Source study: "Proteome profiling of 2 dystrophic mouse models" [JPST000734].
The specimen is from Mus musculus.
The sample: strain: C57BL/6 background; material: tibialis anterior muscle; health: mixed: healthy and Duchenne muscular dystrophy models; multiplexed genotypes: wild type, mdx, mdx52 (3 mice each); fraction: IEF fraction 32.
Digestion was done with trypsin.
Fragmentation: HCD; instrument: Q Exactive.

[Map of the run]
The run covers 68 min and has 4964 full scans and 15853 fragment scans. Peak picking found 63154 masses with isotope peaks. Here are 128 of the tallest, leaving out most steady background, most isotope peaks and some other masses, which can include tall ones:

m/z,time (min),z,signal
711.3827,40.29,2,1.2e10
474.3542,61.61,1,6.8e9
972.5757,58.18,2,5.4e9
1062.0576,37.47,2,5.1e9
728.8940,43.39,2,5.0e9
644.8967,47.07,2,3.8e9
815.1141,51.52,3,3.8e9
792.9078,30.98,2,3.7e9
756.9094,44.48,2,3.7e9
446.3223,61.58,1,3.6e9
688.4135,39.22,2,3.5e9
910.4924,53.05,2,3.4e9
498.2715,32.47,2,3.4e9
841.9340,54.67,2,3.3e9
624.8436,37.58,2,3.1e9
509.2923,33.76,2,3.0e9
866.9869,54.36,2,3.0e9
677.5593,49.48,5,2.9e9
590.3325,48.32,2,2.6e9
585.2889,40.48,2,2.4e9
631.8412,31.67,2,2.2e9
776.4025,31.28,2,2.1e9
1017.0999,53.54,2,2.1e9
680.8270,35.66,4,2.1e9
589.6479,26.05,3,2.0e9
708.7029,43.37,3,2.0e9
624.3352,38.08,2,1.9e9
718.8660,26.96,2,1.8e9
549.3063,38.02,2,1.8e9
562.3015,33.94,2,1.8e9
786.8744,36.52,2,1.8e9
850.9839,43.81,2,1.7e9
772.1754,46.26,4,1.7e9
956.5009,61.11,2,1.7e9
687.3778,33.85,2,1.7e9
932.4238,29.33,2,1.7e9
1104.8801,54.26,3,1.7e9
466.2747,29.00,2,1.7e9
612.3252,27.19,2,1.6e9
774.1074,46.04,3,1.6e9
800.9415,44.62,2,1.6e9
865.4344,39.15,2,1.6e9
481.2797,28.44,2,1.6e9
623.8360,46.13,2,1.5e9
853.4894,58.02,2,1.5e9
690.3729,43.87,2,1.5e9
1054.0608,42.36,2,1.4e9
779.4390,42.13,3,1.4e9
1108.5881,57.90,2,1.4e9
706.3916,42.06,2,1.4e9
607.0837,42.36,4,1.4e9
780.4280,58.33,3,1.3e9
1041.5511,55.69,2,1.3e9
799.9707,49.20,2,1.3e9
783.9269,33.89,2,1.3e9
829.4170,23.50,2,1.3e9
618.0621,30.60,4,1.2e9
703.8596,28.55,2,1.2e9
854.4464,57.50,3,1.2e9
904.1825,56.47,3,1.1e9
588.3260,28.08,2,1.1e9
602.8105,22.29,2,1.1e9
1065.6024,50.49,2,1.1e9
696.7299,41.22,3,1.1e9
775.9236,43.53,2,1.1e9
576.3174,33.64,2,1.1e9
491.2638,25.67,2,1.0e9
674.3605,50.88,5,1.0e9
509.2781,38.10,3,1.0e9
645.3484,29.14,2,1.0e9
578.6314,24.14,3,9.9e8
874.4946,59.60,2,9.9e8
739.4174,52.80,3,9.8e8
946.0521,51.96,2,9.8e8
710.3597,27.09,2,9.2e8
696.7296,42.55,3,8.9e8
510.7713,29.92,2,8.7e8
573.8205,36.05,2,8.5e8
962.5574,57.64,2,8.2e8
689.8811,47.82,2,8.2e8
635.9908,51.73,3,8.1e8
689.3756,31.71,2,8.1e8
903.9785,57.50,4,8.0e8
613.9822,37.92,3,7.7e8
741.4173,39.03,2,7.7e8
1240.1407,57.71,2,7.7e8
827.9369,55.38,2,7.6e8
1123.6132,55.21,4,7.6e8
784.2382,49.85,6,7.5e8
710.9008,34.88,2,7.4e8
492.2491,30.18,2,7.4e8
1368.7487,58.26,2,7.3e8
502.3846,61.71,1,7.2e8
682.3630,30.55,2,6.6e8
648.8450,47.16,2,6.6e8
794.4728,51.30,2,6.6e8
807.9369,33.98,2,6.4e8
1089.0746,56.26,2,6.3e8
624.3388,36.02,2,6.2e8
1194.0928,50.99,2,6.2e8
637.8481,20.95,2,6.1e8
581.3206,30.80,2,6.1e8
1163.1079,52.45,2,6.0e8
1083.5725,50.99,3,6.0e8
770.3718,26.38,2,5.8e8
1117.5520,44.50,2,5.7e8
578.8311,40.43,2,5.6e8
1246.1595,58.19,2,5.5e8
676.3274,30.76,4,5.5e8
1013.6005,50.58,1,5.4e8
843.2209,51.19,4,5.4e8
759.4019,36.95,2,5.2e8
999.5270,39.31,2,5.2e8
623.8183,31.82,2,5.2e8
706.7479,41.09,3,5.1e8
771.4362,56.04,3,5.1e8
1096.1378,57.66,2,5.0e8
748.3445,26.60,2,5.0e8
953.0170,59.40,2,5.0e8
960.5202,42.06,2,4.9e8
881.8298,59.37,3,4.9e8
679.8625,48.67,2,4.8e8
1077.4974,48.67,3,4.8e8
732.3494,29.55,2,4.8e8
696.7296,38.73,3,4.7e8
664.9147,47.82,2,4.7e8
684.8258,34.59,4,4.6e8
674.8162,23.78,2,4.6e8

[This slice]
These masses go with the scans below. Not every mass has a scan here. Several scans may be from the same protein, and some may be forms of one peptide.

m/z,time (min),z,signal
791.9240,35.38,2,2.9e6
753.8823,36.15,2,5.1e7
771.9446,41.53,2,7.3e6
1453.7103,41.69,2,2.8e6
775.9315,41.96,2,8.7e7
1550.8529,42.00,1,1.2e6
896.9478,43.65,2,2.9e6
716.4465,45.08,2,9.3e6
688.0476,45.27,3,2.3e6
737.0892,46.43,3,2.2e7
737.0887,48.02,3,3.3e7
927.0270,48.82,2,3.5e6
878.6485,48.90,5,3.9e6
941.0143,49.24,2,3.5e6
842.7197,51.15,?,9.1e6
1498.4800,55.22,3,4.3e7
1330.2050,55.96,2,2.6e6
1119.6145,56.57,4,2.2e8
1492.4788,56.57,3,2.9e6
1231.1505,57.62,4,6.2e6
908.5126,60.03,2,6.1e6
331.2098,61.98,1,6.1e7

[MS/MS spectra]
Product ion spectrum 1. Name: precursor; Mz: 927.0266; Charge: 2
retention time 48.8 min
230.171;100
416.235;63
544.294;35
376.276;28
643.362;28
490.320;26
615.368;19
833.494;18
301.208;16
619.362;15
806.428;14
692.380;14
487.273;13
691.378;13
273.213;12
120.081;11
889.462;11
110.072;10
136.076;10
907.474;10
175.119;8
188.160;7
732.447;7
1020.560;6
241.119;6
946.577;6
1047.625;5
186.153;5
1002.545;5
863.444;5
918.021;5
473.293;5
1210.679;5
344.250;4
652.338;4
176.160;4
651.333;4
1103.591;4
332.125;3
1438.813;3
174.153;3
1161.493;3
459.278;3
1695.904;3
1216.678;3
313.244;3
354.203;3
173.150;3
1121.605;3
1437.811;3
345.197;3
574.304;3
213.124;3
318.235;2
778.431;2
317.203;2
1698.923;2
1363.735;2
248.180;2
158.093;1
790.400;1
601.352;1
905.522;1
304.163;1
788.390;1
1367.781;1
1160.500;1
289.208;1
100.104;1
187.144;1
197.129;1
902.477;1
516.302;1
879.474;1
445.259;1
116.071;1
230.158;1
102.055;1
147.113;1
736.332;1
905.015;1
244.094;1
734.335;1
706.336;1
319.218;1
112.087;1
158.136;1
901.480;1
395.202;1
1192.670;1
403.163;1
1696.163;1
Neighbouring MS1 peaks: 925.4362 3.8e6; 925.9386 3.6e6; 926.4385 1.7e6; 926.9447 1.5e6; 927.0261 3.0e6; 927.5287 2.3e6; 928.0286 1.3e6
Proposed sequence: [TMT6plex]-ADAGVYTITLENK[TMT6plex]
Match probability: 0.99
From: Titin (Ttn, A2ASS6)
Marked peaks: y1 at 376.276 | y2 at 490.320 | y3 at 619.362 | y4 at 732.447 | y5 at 833.494 | y6 at 946.577 | y7 at 1047.625 | y8 at 1210.679 | y11 at 1437.811 | b1 at 301.208 | b2 at 416.235 | b3 at 487.273 | b4 at 544.294 | b5 at 643.362 | b6 at 806.428 | b7 at 907.474 | b8 at 1020.560 | b9 at 1121.605 | b11 at 1363.735 | y2-NH3 at 473.293 | y3-H2O at 601.352 | y8-H2O at 1192.670 | b7-H2O at 889.462 | b8-H2O at 1002.545 | b9-H2O at 1103.591 | b10-H2O at 1216.678 | a1 at 273.213 | a3 at 459.278 | a4 at 516.302 | a5 at 615.368 | a6 at 778.431 | a7 at 879.474 | p-H2O++ at 918.021 | internal EN at 244.094 | imm E at 102.055 | imm Y at 136.076 | tag ion at 230.171 | y11 13C at 1438.813

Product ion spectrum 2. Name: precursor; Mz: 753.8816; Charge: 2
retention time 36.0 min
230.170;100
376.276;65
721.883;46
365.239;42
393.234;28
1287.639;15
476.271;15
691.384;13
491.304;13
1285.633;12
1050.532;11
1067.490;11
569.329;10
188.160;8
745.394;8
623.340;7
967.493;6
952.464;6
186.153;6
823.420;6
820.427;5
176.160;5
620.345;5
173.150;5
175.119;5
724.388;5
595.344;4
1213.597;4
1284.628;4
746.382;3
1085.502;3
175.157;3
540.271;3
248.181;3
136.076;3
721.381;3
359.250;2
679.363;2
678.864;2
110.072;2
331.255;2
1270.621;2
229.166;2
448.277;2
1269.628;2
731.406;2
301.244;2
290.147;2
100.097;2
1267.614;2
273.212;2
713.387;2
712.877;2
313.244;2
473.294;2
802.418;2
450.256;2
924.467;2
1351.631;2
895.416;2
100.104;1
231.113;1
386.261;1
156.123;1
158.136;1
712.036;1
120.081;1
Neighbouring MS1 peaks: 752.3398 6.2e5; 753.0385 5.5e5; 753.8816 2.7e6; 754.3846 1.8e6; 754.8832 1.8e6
Proposed sequence: [TMT6plex]-YM[Oxidation]FEAEDK[TMT6plex]
Match probability: 0.99
From: Titin (Ttn, A2ASS6)
Marked peaks: y1 at 376.276 | y2 at 491.304 | y3 at 620.345 | y4 at 691.384 | y5 at 820.427 | y6 at 967.493 | b1 at 393.234 | b2 at 540.271 | y1-NH3 at 359.250 | y2-H2O at 473.294 | y5-H2O at 802.418 | y7-CH4SO at 1050.532 | b2-CH4SO at 476.271 | b3-CH4SO at 623.340 | b5-CH4SO at 823.420 | b6-CH4SO at 952.464 | b7-CH4SO at 1067.490 | a1 at 365.239 | p-CH4SO++ at 721.883 | imm F at 120.081 | imm Y at 136.076 | tag ion at 230.170

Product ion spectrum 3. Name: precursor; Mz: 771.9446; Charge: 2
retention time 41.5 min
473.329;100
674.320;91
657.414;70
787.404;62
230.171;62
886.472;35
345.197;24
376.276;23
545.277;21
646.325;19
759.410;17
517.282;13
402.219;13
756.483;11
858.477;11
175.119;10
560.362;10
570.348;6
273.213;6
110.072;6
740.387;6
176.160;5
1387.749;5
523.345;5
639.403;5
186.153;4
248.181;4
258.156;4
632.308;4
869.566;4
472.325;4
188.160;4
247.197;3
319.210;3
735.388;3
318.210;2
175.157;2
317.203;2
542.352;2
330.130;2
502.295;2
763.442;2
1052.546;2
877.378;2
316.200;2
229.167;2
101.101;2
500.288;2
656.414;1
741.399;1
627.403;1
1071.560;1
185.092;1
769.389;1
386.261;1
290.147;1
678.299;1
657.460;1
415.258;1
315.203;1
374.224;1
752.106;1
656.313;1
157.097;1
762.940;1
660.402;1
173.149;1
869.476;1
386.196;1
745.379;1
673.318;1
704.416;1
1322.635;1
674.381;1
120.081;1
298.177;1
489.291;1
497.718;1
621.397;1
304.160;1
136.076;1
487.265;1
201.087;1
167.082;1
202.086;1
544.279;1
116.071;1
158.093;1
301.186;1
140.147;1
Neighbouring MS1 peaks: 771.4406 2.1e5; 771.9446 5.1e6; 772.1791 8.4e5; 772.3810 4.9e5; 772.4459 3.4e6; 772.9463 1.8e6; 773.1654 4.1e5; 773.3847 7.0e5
Proposed sequence: [TMT6plex]-DGE[Methyl]EIVPSPK[TMT6plex]
Match probability: 0.90
From: Titin (Ttn, A2ASS6)
Marked peaks: y1 at 376.276 | y2 at 473.329 | y3 at 560.362 | y4 at 657.414 | y5 at 756.483 | y6 at 869.566 | b1 at 345.197 | b2 at 402.219 | b3 at 545.277 | b4 at 674.320 | b5 at 787.404 | b6 at 886.472 | y3-H2O at 542.352 | y4-H2O at 639.403 | b4-H2O at 656.313 | b5-H2O at 769.389 | b8-H2O at 1052.546 | a1 at 317.203 | a2 at 374.224 | a3 at 517.282 | a4 at 646.325 | a5 at 759.410 | a6 at 858.477 | p-H2O++ at 762.940 | internal PS-CO at 157.097 | internal PS-H2O at 167.082 | internal PS at 185.092 | internal GE[Methyl] at 201.087 | internal GE[Methyl]E at 330.130 | internal E[Methyl]EI at 386.196 | tag ion at 230.171 | p-H2O++ 13C at 763.442

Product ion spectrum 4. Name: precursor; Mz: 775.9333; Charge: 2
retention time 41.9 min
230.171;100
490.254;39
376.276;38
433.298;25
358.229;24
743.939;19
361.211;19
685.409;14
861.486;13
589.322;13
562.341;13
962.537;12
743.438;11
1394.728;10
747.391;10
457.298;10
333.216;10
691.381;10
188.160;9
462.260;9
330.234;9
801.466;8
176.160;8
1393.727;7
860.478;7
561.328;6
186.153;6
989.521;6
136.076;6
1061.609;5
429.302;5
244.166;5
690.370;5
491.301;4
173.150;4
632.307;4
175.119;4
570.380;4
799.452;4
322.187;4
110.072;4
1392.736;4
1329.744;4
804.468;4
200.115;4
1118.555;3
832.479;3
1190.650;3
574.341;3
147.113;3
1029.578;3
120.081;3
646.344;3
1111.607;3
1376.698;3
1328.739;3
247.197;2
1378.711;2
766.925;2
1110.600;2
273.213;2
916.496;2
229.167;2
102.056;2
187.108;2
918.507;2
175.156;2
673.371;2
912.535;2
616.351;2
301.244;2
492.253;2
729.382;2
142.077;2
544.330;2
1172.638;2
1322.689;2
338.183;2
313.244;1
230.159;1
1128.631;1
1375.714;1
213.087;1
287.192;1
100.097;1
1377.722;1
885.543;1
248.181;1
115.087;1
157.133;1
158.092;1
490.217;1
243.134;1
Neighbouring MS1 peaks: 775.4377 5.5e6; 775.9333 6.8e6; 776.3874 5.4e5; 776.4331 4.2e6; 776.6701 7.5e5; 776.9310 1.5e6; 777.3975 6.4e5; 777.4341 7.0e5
Proposed sequence: [TMT6plex]-MEVTGLEEGK[TMT6plex]
Match probability: 0.99
From: Titin (Ttn, A2ASS6)
Marked peaks: y1 at 376.276 | y2 at 433.298 | y3 at 562.341 | y4 at 691.381 | y5 at 804.468 | y6 at 861.486 | y7 at 962.537 | y8 at 1061.609 | y9 at 1190.650 | b1 at 361.211 | b2 at 490.254 | b3 at 589.322 | b4 at 690.370 | b5 at 747.391 | b6 at 860.478 | b7 at 989.521 | b8 at 1118.555 | y3-H2O at 544.330 | y4-H2O at 673.371 | y9-H2O at 1172.638 | b5-H2O at 729.382 | a1 at 333.216 | a2 at 462.260 | a3 at 561.328 | a6 at 832.479 | p-H2O++ at 766.925 | internal LE at 243.134 | imm E at 102.056 | tag ion at 230.171

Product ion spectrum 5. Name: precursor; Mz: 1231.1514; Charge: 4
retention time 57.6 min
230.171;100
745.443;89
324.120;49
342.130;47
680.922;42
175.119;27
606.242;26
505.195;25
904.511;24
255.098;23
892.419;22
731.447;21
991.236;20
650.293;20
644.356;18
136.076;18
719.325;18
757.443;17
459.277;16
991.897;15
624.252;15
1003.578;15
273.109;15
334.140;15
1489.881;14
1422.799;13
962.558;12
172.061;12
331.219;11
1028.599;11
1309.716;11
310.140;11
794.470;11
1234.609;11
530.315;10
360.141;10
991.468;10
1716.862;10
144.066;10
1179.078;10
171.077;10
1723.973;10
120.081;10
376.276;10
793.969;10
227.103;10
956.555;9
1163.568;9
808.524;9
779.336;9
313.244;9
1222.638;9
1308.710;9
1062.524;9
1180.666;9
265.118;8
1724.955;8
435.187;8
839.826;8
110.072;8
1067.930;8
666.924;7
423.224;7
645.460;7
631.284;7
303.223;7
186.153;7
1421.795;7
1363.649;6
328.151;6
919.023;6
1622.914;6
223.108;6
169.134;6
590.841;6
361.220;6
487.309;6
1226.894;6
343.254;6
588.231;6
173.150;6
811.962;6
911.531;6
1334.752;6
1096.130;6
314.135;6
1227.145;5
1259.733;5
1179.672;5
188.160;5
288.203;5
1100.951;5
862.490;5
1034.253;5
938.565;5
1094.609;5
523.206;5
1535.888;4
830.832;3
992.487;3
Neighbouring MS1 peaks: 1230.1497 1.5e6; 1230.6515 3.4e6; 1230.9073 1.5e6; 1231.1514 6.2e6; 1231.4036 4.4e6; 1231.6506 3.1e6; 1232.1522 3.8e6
Proposed sequence: [TMT6plex]-TQANLFVK[TMT6plex]EPPVEFTK[TMT6plex]PLEDQTVEEEATAVLEC[Carbamidomethyl]EVSR at M+1
Match probability: 0.85
Other contenders: [TMT6plex]-TQANLFVK[TMT6plex]EPPVEFTK[TMT6plex]PLEDQ[Deamidated]TVEEEATAVLEC[Carbamidomethyl]EVSR, 0.10
The extra dalton could be deamidation or an isotope peak.
From: Titin (Ttn, A2ASS6)
Marked peaks (first sequence): y1 at 175.119 | y3 at 361.220 | y5 at 650.293 | y6 at 779.336 | y7 at 892.419 | y9 at 1062.524 | y10 at 1163.568 | y11 at 1234.609 | y12 at 1363.649 | b1 at 331.219 | b2 at 459.277 | b3 at 530.315 | b4 at 644.356 | b5 at 757.443 | b6 at 904.511 | b7 at 1003.578 | b8++ at 680.922 | b9 at 1489.881 | b9++ at 745.443 | b10++ at 793.969 | b13++ at 956.555 | b16+++ at 839.826 | b20+++ at 991.236 | a1 at 303.223 | internal EPPV at 423.224 | imm F at 120.081 | tag ion at 230.171 | b10++ 13C at 794.470

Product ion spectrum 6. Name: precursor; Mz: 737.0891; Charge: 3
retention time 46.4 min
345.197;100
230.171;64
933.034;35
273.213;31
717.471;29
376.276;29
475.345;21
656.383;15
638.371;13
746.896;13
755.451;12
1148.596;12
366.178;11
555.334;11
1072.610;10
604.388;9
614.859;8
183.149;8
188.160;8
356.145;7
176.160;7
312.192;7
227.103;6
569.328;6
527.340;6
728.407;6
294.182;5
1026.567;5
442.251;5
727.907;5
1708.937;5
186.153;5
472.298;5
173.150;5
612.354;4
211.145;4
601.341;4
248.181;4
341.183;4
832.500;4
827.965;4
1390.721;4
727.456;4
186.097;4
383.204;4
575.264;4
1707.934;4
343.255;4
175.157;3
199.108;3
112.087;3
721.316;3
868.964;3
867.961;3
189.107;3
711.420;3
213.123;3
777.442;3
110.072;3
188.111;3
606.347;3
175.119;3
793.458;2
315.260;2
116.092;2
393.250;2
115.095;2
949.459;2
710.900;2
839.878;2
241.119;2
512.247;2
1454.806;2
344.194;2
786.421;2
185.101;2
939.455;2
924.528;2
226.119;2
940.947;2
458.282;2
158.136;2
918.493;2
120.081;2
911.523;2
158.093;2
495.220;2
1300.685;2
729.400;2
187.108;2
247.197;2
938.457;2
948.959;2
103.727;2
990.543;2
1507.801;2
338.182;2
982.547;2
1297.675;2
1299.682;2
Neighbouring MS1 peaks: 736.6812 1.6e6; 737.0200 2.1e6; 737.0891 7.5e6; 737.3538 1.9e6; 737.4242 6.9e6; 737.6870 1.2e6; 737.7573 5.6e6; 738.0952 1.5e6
Proposed sequence: [TMT6plex]-DPITVPERPE[Methyl]DLEVK[TMT6plex]
Match probability: 0.85
Other contenders: another sequence or form, 0.15
From: Titin (Ttn, A2ASS6)
Marked peaks: y1 at 376.276 | y2 at 475.345 | y3 at 604.388 | y4 at 717.471 | y5 at 832.500 | y7 at 1072.610 | y8++ at 614.859 | y10 at 1454.806 | y10++ at 727.907 | y11++ at 777.442 | y12++ at 827.965 | y14++ at 933.034 | b1 at 345.197 | b2 at 442.251 | b3 at 555.334 | b4 at 656.383 | b5 at 755.451 | b8++ at 569.328 | b11++ at 746.896 | b13++ at 867.961 | y3-NH3++ at 294.182 | y8-NH3++ at 606.347 | y14-NH3++ at 924.528 | b4-H2O at 638.371 | a3 at 527.340 | a5 at 727.456 | internal PI-CO at 183.149 | internal PE-CO at 199.108 | internal PI at 211.145 | internal PE[Methyl]-CO at 213.123 | internal PE at 227.103 | internal PE[Methyl] at 241.119 | internal PIT at 312.192 | internal PE[Methyl]D at 356.145 | internal PER at 383.204 | internal RPE[Methyl]D at 512.247 | imm R-NH3 at 112.087 | tag ion at 230.171 | y10++ 13C at 728.407

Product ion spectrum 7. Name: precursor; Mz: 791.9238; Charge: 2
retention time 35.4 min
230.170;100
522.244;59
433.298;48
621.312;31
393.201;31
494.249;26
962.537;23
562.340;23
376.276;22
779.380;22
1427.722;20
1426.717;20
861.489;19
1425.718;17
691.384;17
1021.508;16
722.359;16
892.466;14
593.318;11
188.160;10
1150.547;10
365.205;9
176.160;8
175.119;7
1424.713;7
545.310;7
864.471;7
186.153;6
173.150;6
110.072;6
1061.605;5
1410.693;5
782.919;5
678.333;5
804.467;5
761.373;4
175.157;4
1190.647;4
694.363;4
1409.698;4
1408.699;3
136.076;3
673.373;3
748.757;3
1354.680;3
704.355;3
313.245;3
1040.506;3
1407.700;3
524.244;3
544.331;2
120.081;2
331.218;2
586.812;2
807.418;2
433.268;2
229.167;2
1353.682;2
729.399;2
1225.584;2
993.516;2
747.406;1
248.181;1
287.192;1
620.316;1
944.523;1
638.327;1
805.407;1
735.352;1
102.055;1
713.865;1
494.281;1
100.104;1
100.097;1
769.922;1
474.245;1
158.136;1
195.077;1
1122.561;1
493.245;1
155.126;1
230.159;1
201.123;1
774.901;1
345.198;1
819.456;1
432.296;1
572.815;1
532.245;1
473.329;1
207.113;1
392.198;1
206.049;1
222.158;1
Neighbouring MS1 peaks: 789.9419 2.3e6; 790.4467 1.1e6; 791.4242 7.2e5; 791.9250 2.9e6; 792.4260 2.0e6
Against scan 4, the neutral mass is about 31.98 Da heavier. Shared peaks include scan 4's y2, y3, y4, y5, y6, y7, y8 and y9. Moved by the same mass: that scan's b1 to 393.201, b2 to 522.244, b3 to 621.312, b4 to 722.359, b5 to 779.380.
Proposed sequence: [TMT6plex]-M[Dioxidation]EVTGLEEGK[TMT6plex]
Match probability: 0.90
From: Titin (Ttn, A2ASS6)
Marked peaks: y1 at 376.276 | y2 at 433.298 | y3 at 562.340 | y4 at 691.384 | y5 at 804.467 | y6 at 861.489 | y7 at 962.537 | y8 at 1061.605 | y9 at 1190.647 | b1 at 393.201 | b2 at 522.244 | b3 at 621.312 | b4 at 722.359 | b5 at 779.380 | b6 at 892.466 | b7 at 1021.508 | b8 at 1150.547 | y3-H2O at 544.331 | y3-NH3 at 545.310 | y4-H2O at 673.373 | y7-H2O at 944.523 | b4-H2O at 704.355 | b5-H2O at 761.373 | a1 at 365.205 | a2 at 494.249 | a3 at 593.318 | a4 at 694.363 | a6 at 864.471 | a7 at 993.516 | a8 at 1122.561 | p-H2O++ at 782.919 | internal VT at 201.123 | imm E at 102.055 | tag ion at 230.170

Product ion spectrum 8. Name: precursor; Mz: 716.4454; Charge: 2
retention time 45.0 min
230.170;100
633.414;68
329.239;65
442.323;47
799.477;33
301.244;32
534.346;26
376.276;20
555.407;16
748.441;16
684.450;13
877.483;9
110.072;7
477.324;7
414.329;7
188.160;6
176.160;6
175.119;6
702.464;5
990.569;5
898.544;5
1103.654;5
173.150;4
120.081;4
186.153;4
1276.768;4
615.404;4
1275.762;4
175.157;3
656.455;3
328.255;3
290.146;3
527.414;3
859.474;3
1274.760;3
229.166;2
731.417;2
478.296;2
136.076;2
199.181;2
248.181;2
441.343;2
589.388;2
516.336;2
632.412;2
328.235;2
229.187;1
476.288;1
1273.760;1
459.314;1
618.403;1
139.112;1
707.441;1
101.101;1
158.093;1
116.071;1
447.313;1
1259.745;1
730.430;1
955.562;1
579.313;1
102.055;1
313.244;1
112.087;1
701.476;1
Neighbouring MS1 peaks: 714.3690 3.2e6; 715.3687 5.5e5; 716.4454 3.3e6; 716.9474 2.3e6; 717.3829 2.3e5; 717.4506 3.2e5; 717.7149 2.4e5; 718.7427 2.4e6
Proposed sequence: [TMT6plex]-VIIEN[Deamidated]VGTK[TMT6plex]
Match probability: 0.99
From: Titin (Ttn, A2ASS6)
Marked peaks: y1 at 376.276 | y2 at 477.324 | y3 at 534.346 | y4 at 633.414 | y5 at 748.441 | y6 at 877.483 | y7 at 990.569 | y8 at 1103.654 | b1 at 329.239 | b2 at 442.323 | b3 at 555.407 | b4 at 684.450 | b5 at 799.477 | b6 at 898.544 | b7 at 955.562 | y2-H2O at 459.314 | y3-H2O at 516.336 | y4-H2O at 615.404 | y5-H2O at 730.430 | y5-NH3 at 731.417 | y6-H2O at 859.474 | a1 at 301.244 | a2 at 414.329 | a3 at 527.414 | a4 at 656.455 | p-H2O++ at 707.441 | imm E at 102.055 | tag ion at 230.170

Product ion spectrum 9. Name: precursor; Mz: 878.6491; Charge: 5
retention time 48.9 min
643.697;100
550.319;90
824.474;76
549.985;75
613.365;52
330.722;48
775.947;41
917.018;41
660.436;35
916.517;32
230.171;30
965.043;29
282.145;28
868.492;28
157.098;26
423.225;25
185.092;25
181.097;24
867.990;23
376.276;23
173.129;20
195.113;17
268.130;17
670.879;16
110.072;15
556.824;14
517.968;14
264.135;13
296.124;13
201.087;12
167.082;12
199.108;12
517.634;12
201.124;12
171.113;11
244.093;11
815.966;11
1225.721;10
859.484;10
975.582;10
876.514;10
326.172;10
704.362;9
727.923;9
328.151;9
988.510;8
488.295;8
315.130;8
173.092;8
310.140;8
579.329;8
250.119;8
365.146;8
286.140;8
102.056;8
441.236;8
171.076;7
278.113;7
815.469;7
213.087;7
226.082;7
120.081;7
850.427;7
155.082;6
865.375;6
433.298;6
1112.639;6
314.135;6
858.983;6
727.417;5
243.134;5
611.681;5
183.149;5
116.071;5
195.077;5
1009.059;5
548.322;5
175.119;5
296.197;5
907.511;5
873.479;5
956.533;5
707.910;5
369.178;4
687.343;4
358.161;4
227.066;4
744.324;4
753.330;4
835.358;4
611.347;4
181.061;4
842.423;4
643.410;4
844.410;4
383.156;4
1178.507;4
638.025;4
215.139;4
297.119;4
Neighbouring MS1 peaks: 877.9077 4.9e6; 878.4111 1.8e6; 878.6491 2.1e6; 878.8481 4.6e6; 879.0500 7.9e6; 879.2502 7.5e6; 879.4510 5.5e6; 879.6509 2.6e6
Proposed sequence: AENEAGVGHPSEPTEILSIEDPTSPPSPPLDLHVTDAGRK[TMT6plex]
Match probability: 0.90
From: Titin (Ttn, A2ASS6)
Marked peaks: y1 at 376.276 | y4 at 660.436 | y4++ at 330.722 | y6 at 876.514 | y7 at 975.582 | y7++ at 488.295 | y8 at 1112.639 | y8++ at 556.824 | y9 at 1225.721 | y9++ at 613.365 | y10++ at 670.879 | y11++ at 727.417 | y12++ at 775.947 | y12+++ at 517.634 | y13++ at 824.474 | y13+++ at 549.985 | y14++ at 867.990 | y15++ at 916.517 | y15+++ at 611.347 | y16++ at 965.043 | y16+++ at 643.697 | b2 at 201.087 | b3 at 315.130 | b9 at 865.375 | b12 at 1178.507 | b15++ at 753.330 | y4-NH3 at 643.410 | y6-NH3 at 859.484 | y13-H2O++ at 815.469 | y13-NH3++ at 815.966 | y14-H2O++ at 858.983 | y15-H2O++ at 907.511 | y16-NH3++ at 956.533 | b3-H2O at 297.119 | b15-H2O++ at 744.324 | a2 at 173.092 | internal GV at 157.098 | internal PS-H2O at 167.082 | internal PT-CO at 171.113 | internal LS-CO at 173.129 | internal PT-H2O at 181.097 | internal PS at 185.092 | internal PP at 195.113 | internal PT at 199.108 | internal LS at 201.124 | internal DP at 213.087 | internal EI-CO at 215.139 | internal EN-H2O at 226.082 | internal EI at 243.134 | internal EN at 244.093 | internal SPP-H2O at 264.135 | internal PTS-H2O at 268.130 | internal SPP at 282.145 | internal PTS at 286.140 | internal PSE-H2O at 296.124 | internal EPT-H2O at 310.140 | internal PSE at 314.135 | internal PLD at 326.172 | internal EPT at 328.151 | internal IED at 358.161 | internal SPPS at 369.178 | internal PPLD at 423.225 | internal PTEI at 441.236 | imm E at 102.056 | imm H at 110.072 | tag ion at 230.171 | y12+++ 13C at 517.968 | y13+++ 13C at 550.319 | y15+++ 13C at 611.681 | y11++ 13C at 727.923 | y14++ 13C at 868.492 | y15++ 13C at 917.018

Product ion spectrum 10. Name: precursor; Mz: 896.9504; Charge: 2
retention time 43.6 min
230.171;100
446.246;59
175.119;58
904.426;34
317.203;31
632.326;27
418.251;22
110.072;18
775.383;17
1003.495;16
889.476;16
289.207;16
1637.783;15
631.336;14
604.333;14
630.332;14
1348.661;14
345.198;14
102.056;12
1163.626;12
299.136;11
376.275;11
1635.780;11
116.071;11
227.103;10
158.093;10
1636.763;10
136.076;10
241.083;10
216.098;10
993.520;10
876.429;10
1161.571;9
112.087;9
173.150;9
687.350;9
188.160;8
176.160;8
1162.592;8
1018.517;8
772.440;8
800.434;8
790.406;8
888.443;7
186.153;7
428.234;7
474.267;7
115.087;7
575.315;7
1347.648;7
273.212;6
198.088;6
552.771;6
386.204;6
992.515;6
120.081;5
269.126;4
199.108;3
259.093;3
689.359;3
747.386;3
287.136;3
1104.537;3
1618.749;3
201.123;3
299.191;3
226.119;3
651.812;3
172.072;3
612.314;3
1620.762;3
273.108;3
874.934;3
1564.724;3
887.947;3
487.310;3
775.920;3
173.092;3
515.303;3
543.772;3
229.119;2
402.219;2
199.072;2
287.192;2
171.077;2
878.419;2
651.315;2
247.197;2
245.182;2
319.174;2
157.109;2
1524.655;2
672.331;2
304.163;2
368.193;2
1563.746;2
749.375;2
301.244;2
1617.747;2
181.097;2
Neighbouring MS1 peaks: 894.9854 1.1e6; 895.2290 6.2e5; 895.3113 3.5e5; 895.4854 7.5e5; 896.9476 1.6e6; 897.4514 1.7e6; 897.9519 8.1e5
Proposed sequence: [TMT6plex]-SEWE[Methyl]EVTNTAVER
Match probability: 0.90
From: Titin (Ttn, A2ASS6)
Marked peaks: y1 at 175.119 | y2 at 304.163 | y4 at 474.267 | y5 at 575.315 | y6 at 689.359 | y7 at 790.406 | y8 at 889.476 | y9 at 1018.517 | y10 at 1161.571 | y11 at 1347.648 | b1 at 317.203 | b2 at 446.246 | b3 at 632.326 | b4 at 775.383 | b5 at 904.426 | b6 at 1003.495 | b7 at 1104.537 | y1-H2O at 157.109 | y1-NH3 at 158.093 | y2-NH3 at 287.136 | y3-NH3 at 386.204 | y6-NH3 at 672.331 | b2-H2O at 428.234 | a1 at 289.207 | a2 at 418.251 | a3 at 604.333 | a4 at 747.386 | a5 at 876.429 | p-H2O++ at 887.947 | p-NH3++ at 888.443 | internal TA at 173.092 | internal TN-H2O at 198.088 | internal VT at 201.123 | internal TN at 216.098 | internal EV at 229.119 | internal E[Methyl]E at 273.108 | imm E at 102.056 | imm R-NH3 at 112.087 | tag ion at 230.171

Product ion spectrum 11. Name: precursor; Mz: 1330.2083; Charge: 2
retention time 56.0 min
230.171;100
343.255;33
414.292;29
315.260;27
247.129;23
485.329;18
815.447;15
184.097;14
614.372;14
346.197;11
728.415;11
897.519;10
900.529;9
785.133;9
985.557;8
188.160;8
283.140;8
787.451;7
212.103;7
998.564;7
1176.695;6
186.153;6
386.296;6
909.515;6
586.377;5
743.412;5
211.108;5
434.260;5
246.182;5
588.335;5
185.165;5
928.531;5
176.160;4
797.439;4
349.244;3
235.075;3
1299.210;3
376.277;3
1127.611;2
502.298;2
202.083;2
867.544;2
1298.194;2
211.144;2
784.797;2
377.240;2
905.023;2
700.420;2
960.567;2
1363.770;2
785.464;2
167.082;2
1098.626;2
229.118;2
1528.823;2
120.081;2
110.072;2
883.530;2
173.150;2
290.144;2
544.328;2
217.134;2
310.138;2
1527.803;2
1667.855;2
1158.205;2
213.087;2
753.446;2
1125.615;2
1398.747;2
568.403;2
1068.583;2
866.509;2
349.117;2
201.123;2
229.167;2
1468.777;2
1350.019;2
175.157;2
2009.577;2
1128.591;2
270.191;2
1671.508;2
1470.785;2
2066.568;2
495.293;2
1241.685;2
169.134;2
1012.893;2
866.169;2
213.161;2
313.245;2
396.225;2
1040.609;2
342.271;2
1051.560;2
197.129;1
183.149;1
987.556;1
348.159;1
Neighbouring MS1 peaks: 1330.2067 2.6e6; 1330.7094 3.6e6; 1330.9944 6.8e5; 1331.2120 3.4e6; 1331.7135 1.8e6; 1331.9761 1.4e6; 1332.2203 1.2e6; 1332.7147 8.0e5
Proposed sequence: [TMT6plex]-IAAENSIGM[Oxidation]GPFVETPNALVIRD
Match probability: 0.98
From: Titin (Ttn, A2ASS6)
Marked peaks: y2 at 290.144 | y4 at 502.298 | y8 at 897.519 | y9 at 998.564 | y10 at 1127.611 | y13 at 1470.785 | b1 at 343.255 | b2 at 414.292 | b3 at 485.329 | b4 at 614.372 | b5 at 728.415 | b6 at 815.447 | b7 at 928.531 | b8 at 985.557 | b6-H2O at 797.439 | b9-CH4SO at 1068.583 | b10-CH4SO at 1125.615 | a1 at 315.260 | a2 at 386.296 | a4 at 586.377 | a5 at 700.420 | a6 at 787.451 | internal PNA at 283.140 | internal PNAL at 396.225 | internal PNALV at 495.293 | imm F at 120.081 | tag ion at 230.171

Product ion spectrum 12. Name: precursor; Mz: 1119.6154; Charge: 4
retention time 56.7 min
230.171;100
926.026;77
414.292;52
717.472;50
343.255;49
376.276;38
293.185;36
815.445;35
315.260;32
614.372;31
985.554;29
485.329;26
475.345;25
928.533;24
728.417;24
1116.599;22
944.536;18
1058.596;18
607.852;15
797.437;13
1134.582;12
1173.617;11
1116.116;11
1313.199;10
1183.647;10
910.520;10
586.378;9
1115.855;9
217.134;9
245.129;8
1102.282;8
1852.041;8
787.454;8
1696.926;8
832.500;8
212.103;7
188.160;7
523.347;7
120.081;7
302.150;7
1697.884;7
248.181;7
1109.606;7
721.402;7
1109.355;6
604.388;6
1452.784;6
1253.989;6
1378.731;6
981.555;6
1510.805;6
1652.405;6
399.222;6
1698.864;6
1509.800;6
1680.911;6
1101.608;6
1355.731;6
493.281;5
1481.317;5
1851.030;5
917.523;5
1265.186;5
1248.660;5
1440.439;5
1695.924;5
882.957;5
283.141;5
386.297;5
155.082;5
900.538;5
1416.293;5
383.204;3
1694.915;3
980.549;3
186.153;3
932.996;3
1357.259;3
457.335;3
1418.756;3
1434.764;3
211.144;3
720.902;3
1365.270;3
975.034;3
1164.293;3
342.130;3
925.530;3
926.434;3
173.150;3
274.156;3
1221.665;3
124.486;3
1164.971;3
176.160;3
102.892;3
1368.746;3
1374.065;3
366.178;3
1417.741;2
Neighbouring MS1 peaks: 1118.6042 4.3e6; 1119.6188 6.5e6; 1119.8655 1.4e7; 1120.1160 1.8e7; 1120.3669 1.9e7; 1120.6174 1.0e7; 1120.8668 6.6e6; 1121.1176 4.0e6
Against scan 11, this peptide measures about 1816.03 Da heavier. Shared peaks include scan 11's b1, b2, b3, b4, b5, b6, b7 and b8.
Proposed sequence: [TMT6plex]-IAAENSIGMGPFVETPNALVIRDPITVPERPEDLEVK[TMT6plex]
Match probability: 0.99
From: Titin (Ttn, A2ASS6)
Marked peaks: y1 at 376.276 | y2 at 475.345 | y3 at 604.388 | y4 at 717.472 | y5 at 832.500 | y7 at 1058.596 | y8++ at 607.852 | y10++ at 720.902 | y14 at 1851.030 | y14++ at 926.026 | y22++ at 1365.270 | y22+++ at 910.520 | y27+++ at 1101.608 | y29+++ at 1164.293 | b1 at 343.255 | b2 at 414.292 | b3 at 485.329 | b4 at 614.372 | b5 at 728.417 | b6 at 815.445 | b7 at 928.533 | b8 at 985.554 | b9 at 1116.599 | b10 at 1173.617 | b12 at 1417.741 | b23++ at 1313.199 | y3-H2O at 586.378 | y15-NH3++ at 975.034 | b6-H2O at 797.437 | a1 at 315.260 | a2 at 386.297 | a3 at 457.335 | a6 at 787.454 | a7 at 900.538 | internal GP at 155.082 | internal PI at 211.144 | internal PN at 212.103 | internal PF-CO at 217.134 | internal PF at 245.129 | internal PNA at 283.141 | internal GPF at 302.150 | internal PED at 342.130 | internal PER at 383.204 | imm F at 120.081 | tag ion at 230.171 | b12 13C at 1418.756 | y14 13C at 1852.041

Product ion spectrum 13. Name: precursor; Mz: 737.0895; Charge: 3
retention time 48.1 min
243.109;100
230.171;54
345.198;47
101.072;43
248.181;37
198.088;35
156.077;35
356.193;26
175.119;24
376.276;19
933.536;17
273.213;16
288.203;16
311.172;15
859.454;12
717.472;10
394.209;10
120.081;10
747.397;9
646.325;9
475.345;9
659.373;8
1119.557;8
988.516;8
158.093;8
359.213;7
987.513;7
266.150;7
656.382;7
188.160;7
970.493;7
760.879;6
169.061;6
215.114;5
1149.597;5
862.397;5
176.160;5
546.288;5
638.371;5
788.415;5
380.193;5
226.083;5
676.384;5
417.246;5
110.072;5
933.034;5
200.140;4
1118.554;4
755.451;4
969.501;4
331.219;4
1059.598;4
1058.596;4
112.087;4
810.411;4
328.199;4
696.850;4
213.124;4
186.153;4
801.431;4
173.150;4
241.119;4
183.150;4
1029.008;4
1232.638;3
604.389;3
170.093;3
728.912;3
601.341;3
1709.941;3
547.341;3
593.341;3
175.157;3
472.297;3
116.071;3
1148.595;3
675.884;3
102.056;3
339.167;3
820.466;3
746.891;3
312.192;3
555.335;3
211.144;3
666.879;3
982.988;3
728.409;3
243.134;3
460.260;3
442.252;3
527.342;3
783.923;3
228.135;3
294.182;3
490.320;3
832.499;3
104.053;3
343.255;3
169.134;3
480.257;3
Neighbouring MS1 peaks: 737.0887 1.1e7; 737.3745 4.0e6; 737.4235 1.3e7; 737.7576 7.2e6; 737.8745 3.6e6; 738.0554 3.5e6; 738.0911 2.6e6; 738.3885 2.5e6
Same precursor as scan 6, but 2 min later. A modification may sit on another residue here, which would move the fragments between the two sites. The peaks in common include scan 6's b5, b11++, y1, y2, y3, y4, y5 and y14++.
Proposed sequence: [TMT6plex]-DPITVPE[Methyl]RPEDLEVK[TMT6plex]
Match probability: 0.70
Other contenders: [TMT6plex]-DPITVPER[Methyl]PEDLEVK[TMT6plex], 0.10; [TMT6plex]-DPITVPERPE[Methyl]DLEVK[TMT6plex], 0.05
Positional isomers that this scan does not fully resolve.
From: Titin (Ttn, A2ASS6)
Marked peaks (first sequence): y1 at 376.276 | y2 at 475.345 | y3 at 604.389 | y4 at 717.472 | y5 at 832.499 | y7 at 1058.596 | y14++ at 933.034 | b1 at 345.198 | b2 at 442.252 | b3 at 555.335 | b4 at 656.382 | b5 at 755.451 | b11++ at 746.891 | y3-NH3++ at 294.182 | b4-H2O at 638.371 | b13-NH3++ at 859.454 | a3 at 527.342 | imm E at 102.056 | imm R-NH3 at 112.087 | tag ion at 230.171 | y7 13C at 1059.598

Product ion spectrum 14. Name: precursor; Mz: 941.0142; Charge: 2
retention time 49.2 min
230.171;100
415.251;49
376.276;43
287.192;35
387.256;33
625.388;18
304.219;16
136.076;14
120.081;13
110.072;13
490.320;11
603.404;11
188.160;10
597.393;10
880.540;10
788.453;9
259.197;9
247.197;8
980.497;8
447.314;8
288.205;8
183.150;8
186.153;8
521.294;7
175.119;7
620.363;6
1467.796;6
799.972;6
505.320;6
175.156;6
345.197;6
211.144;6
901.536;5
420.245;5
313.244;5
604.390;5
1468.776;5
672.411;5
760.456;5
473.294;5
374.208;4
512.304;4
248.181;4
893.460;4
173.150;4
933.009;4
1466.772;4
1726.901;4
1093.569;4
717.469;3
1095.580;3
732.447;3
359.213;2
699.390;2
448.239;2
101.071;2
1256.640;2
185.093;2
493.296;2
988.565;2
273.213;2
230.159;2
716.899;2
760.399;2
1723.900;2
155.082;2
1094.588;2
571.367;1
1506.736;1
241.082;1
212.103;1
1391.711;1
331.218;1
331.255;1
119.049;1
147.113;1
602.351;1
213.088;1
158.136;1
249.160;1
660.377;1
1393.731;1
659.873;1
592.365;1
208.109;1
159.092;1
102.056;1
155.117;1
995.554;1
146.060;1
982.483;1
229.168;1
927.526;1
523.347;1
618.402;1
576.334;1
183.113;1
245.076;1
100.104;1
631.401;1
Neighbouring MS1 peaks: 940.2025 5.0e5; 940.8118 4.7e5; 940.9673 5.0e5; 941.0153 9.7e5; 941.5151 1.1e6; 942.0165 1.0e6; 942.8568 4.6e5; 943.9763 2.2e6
Proposed sequence: no confident match

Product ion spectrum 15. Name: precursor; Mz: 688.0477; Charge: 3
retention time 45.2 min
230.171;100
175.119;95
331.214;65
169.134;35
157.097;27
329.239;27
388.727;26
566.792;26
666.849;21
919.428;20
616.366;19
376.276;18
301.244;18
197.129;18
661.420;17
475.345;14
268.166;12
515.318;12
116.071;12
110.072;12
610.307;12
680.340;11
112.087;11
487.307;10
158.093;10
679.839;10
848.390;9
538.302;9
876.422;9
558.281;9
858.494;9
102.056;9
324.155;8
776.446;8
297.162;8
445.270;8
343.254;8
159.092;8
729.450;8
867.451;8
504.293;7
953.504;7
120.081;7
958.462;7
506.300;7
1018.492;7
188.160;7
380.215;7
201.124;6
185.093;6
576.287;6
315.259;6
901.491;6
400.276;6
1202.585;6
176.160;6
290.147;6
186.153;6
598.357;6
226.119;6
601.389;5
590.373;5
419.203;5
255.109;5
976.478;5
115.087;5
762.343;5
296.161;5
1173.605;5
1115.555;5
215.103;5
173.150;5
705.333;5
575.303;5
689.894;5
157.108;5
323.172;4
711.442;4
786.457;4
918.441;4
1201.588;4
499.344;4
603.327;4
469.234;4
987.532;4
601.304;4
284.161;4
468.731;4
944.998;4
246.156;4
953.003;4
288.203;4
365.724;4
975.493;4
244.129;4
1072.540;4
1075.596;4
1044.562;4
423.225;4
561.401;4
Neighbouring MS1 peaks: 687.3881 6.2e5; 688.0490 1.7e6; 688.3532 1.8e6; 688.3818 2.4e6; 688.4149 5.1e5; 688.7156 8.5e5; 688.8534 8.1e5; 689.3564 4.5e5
Proposed sequence: [TMT6plex]-VWTIEEGELDK[TMT6plex]ER
Match probability: 0.99
From: Titin (Ttn, A2ASS6)
Marked peaks: y1 at 175.119 | y3 at 661.420 | y3++ at 331.214 | y4 at 776.446 | y4++ at 388.727 | y5++ at 445.270 | y7 at 1075.596 | y7++ at 538.302 | y12++ at 867.451 | b1 at 329.239 | b2 at 515.318 | b3 at 616.366 | b4 at 729.450 | b5 at 858.494 | b6 at 987.532 | b7 at 1044.562 | b8 at 1173.605 | y1-H2O at 157.108 | y1-NH3 at 158.093 | y4-NH3++ at 380.215 | b3-H2O at 598.357 | b4-H2O at 711.442 | a1 at 301.244 | imm E at 102.056 | imm R-NH3 at 112.087 | imm W at 159.092 | tag ion at 230.171

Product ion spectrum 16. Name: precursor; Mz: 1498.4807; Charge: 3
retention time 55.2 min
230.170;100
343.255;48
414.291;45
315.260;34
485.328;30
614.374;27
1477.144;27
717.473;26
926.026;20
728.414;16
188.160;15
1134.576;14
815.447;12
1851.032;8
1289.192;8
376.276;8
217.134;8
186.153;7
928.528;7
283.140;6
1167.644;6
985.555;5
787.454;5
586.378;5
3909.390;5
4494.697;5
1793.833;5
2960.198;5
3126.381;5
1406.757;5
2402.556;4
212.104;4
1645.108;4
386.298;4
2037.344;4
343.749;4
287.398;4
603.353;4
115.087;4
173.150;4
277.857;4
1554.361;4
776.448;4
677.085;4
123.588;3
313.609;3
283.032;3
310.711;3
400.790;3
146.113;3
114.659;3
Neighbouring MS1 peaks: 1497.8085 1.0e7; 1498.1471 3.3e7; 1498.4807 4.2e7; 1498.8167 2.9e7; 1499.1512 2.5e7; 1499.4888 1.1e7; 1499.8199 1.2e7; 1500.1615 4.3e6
Proposed sequence: [TMT6plex]-IAAENSIGM[Oxidation]GPFVETPNALVIRDPITVPERPEDLEVK[TMT6plex] at M+2
Match probability: 0.70
Other contenders: [TMT6plex]-IAAENSIGM[Oxidation]GPFVETPN[Deamidated]ALVIRDPITVPERPEDLEVK[TMT6plex] at M+1, 0.10; [TMT6plex]-IAAENSIGMGP[Oxidation]FVETPNALVIRDPITVPERPEDLEVK[TMT6plex] at M+2, 0.05; [TMT6plex]-IAAENSIGMGPFVETP[Oxidation]NALVIRDPITVPERPEDLEVK[TMT6plex] at M+2, 0.05
From: Titin (Ttn, A2ASS6)
Marked peaks (first sequence): y1 at 376.276 | y4 at 717.473 | y14 at 1851.032 | y14++ at 926.026 | b1 at 343.255 | b2 at 414.291 | b3 at 485.328 | b4 at 614.374 | b5 at 728.414 | b6 at 815.447 | b7 at 928.528 | b8 at 985.555 | y3-H2O at 586.378 | a1 at 315.260 | a2 at 386.298 | a6 at 787.454 | internal PN at 212.104 | internal PNA at 283.140 | tag ion at 230.170

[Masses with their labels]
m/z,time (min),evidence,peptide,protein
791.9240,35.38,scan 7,[TMT6plex]-M[Dioxidation]EVTGLEEGK[TMT6plex],Ttn
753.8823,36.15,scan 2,[TMT6plex]-YM[Oxidation]FEAEDK[TMT6plex],Ttn
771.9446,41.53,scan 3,[TMT6plex]-DGE[Methyl]EIVPSPK[TMT6plex],Ttn
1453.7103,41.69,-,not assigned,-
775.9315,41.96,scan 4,[TMT6plex]-MEVTGLEEGK[TMT6plex],Ttn
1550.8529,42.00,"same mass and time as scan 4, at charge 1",[TMT6plex]-MEVTGLEEGK[TMT6plex],Ttn
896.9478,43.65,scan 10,[TMT6plex]-SEWE[Methyl]EVTNTAVER,Ttn
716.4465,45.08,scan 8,[TMT6plex]-VIIEN[Deamidated]VGTK[TMT6plex],Ttn
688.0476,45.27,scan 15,[TMT6plex]-VWTIEEGELDK[TMT6plex]ER,Ttn
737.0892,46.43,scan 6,[TMT6plex]-DPITVPERPE[Methyl]DLEVK[TMT6plex],Ttn
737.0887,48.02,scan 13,[TMT6plex]-DPITVPE[Methyl]RPEDLEVK[TMT6plex] (site uncertain),Ttn
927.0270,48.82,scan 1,[TMT6plex]-ADAGVYTITLENK[TMT6plex],Ttn
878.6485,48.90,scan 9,AENEAGVGHPSEPTEILSIEDPTSPPSPPLDLHVTDAGRK[TMT6plex],Ttn
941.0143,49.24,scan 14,not assigned,-
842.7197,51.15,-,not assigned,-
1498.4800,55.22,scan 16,[TMT6plex]-IAAENSIGM[Oxidation]GPFVETPNALVIRDPITVPERPEDLEVK[TMT6plex] at M+2 (modification uncertain),Ttn
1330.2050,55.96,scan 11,[TMT6plex]-IAAENSIGM[Oxidation]GPFVETPNALVIRD,Ttn
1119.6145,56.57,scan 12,[TMT6plex]-IAAENSIGMGPFVETPNALVIRDPITVPERPEDLEVK[TMT6plex],Ttn
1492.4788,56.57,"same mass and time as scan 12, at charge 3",[TMT6plex]-IAAENSIGMGPFVETPNALVIRDPITVPERPEDLEVK[TMT6plex],Ttn
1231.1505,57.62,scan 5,[TMT6plex]-TQANLFVK[TMT6plex]EPPVEFTK[TMT6plex]PLEDQTVEEEATAVLEC[Carbamidomethyl]EVSR at M+1,Ttn
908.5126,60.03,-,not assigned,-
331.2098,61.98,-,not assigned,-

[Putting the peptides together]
- Scans 1, 2, 3, 4, 5, 6, 7, 8, 9, 10, 11, 12, 13, 15 and 16: 12 peptides of Titin (Ttn, A2ASS6). These scans cover residues 13486-13495, 13698-13705, 14063-14099, 15435-15444, 16049-16088, 16241-16253, 16926-16947, 17333-17345 and 18479-18515 of its 35213 residues.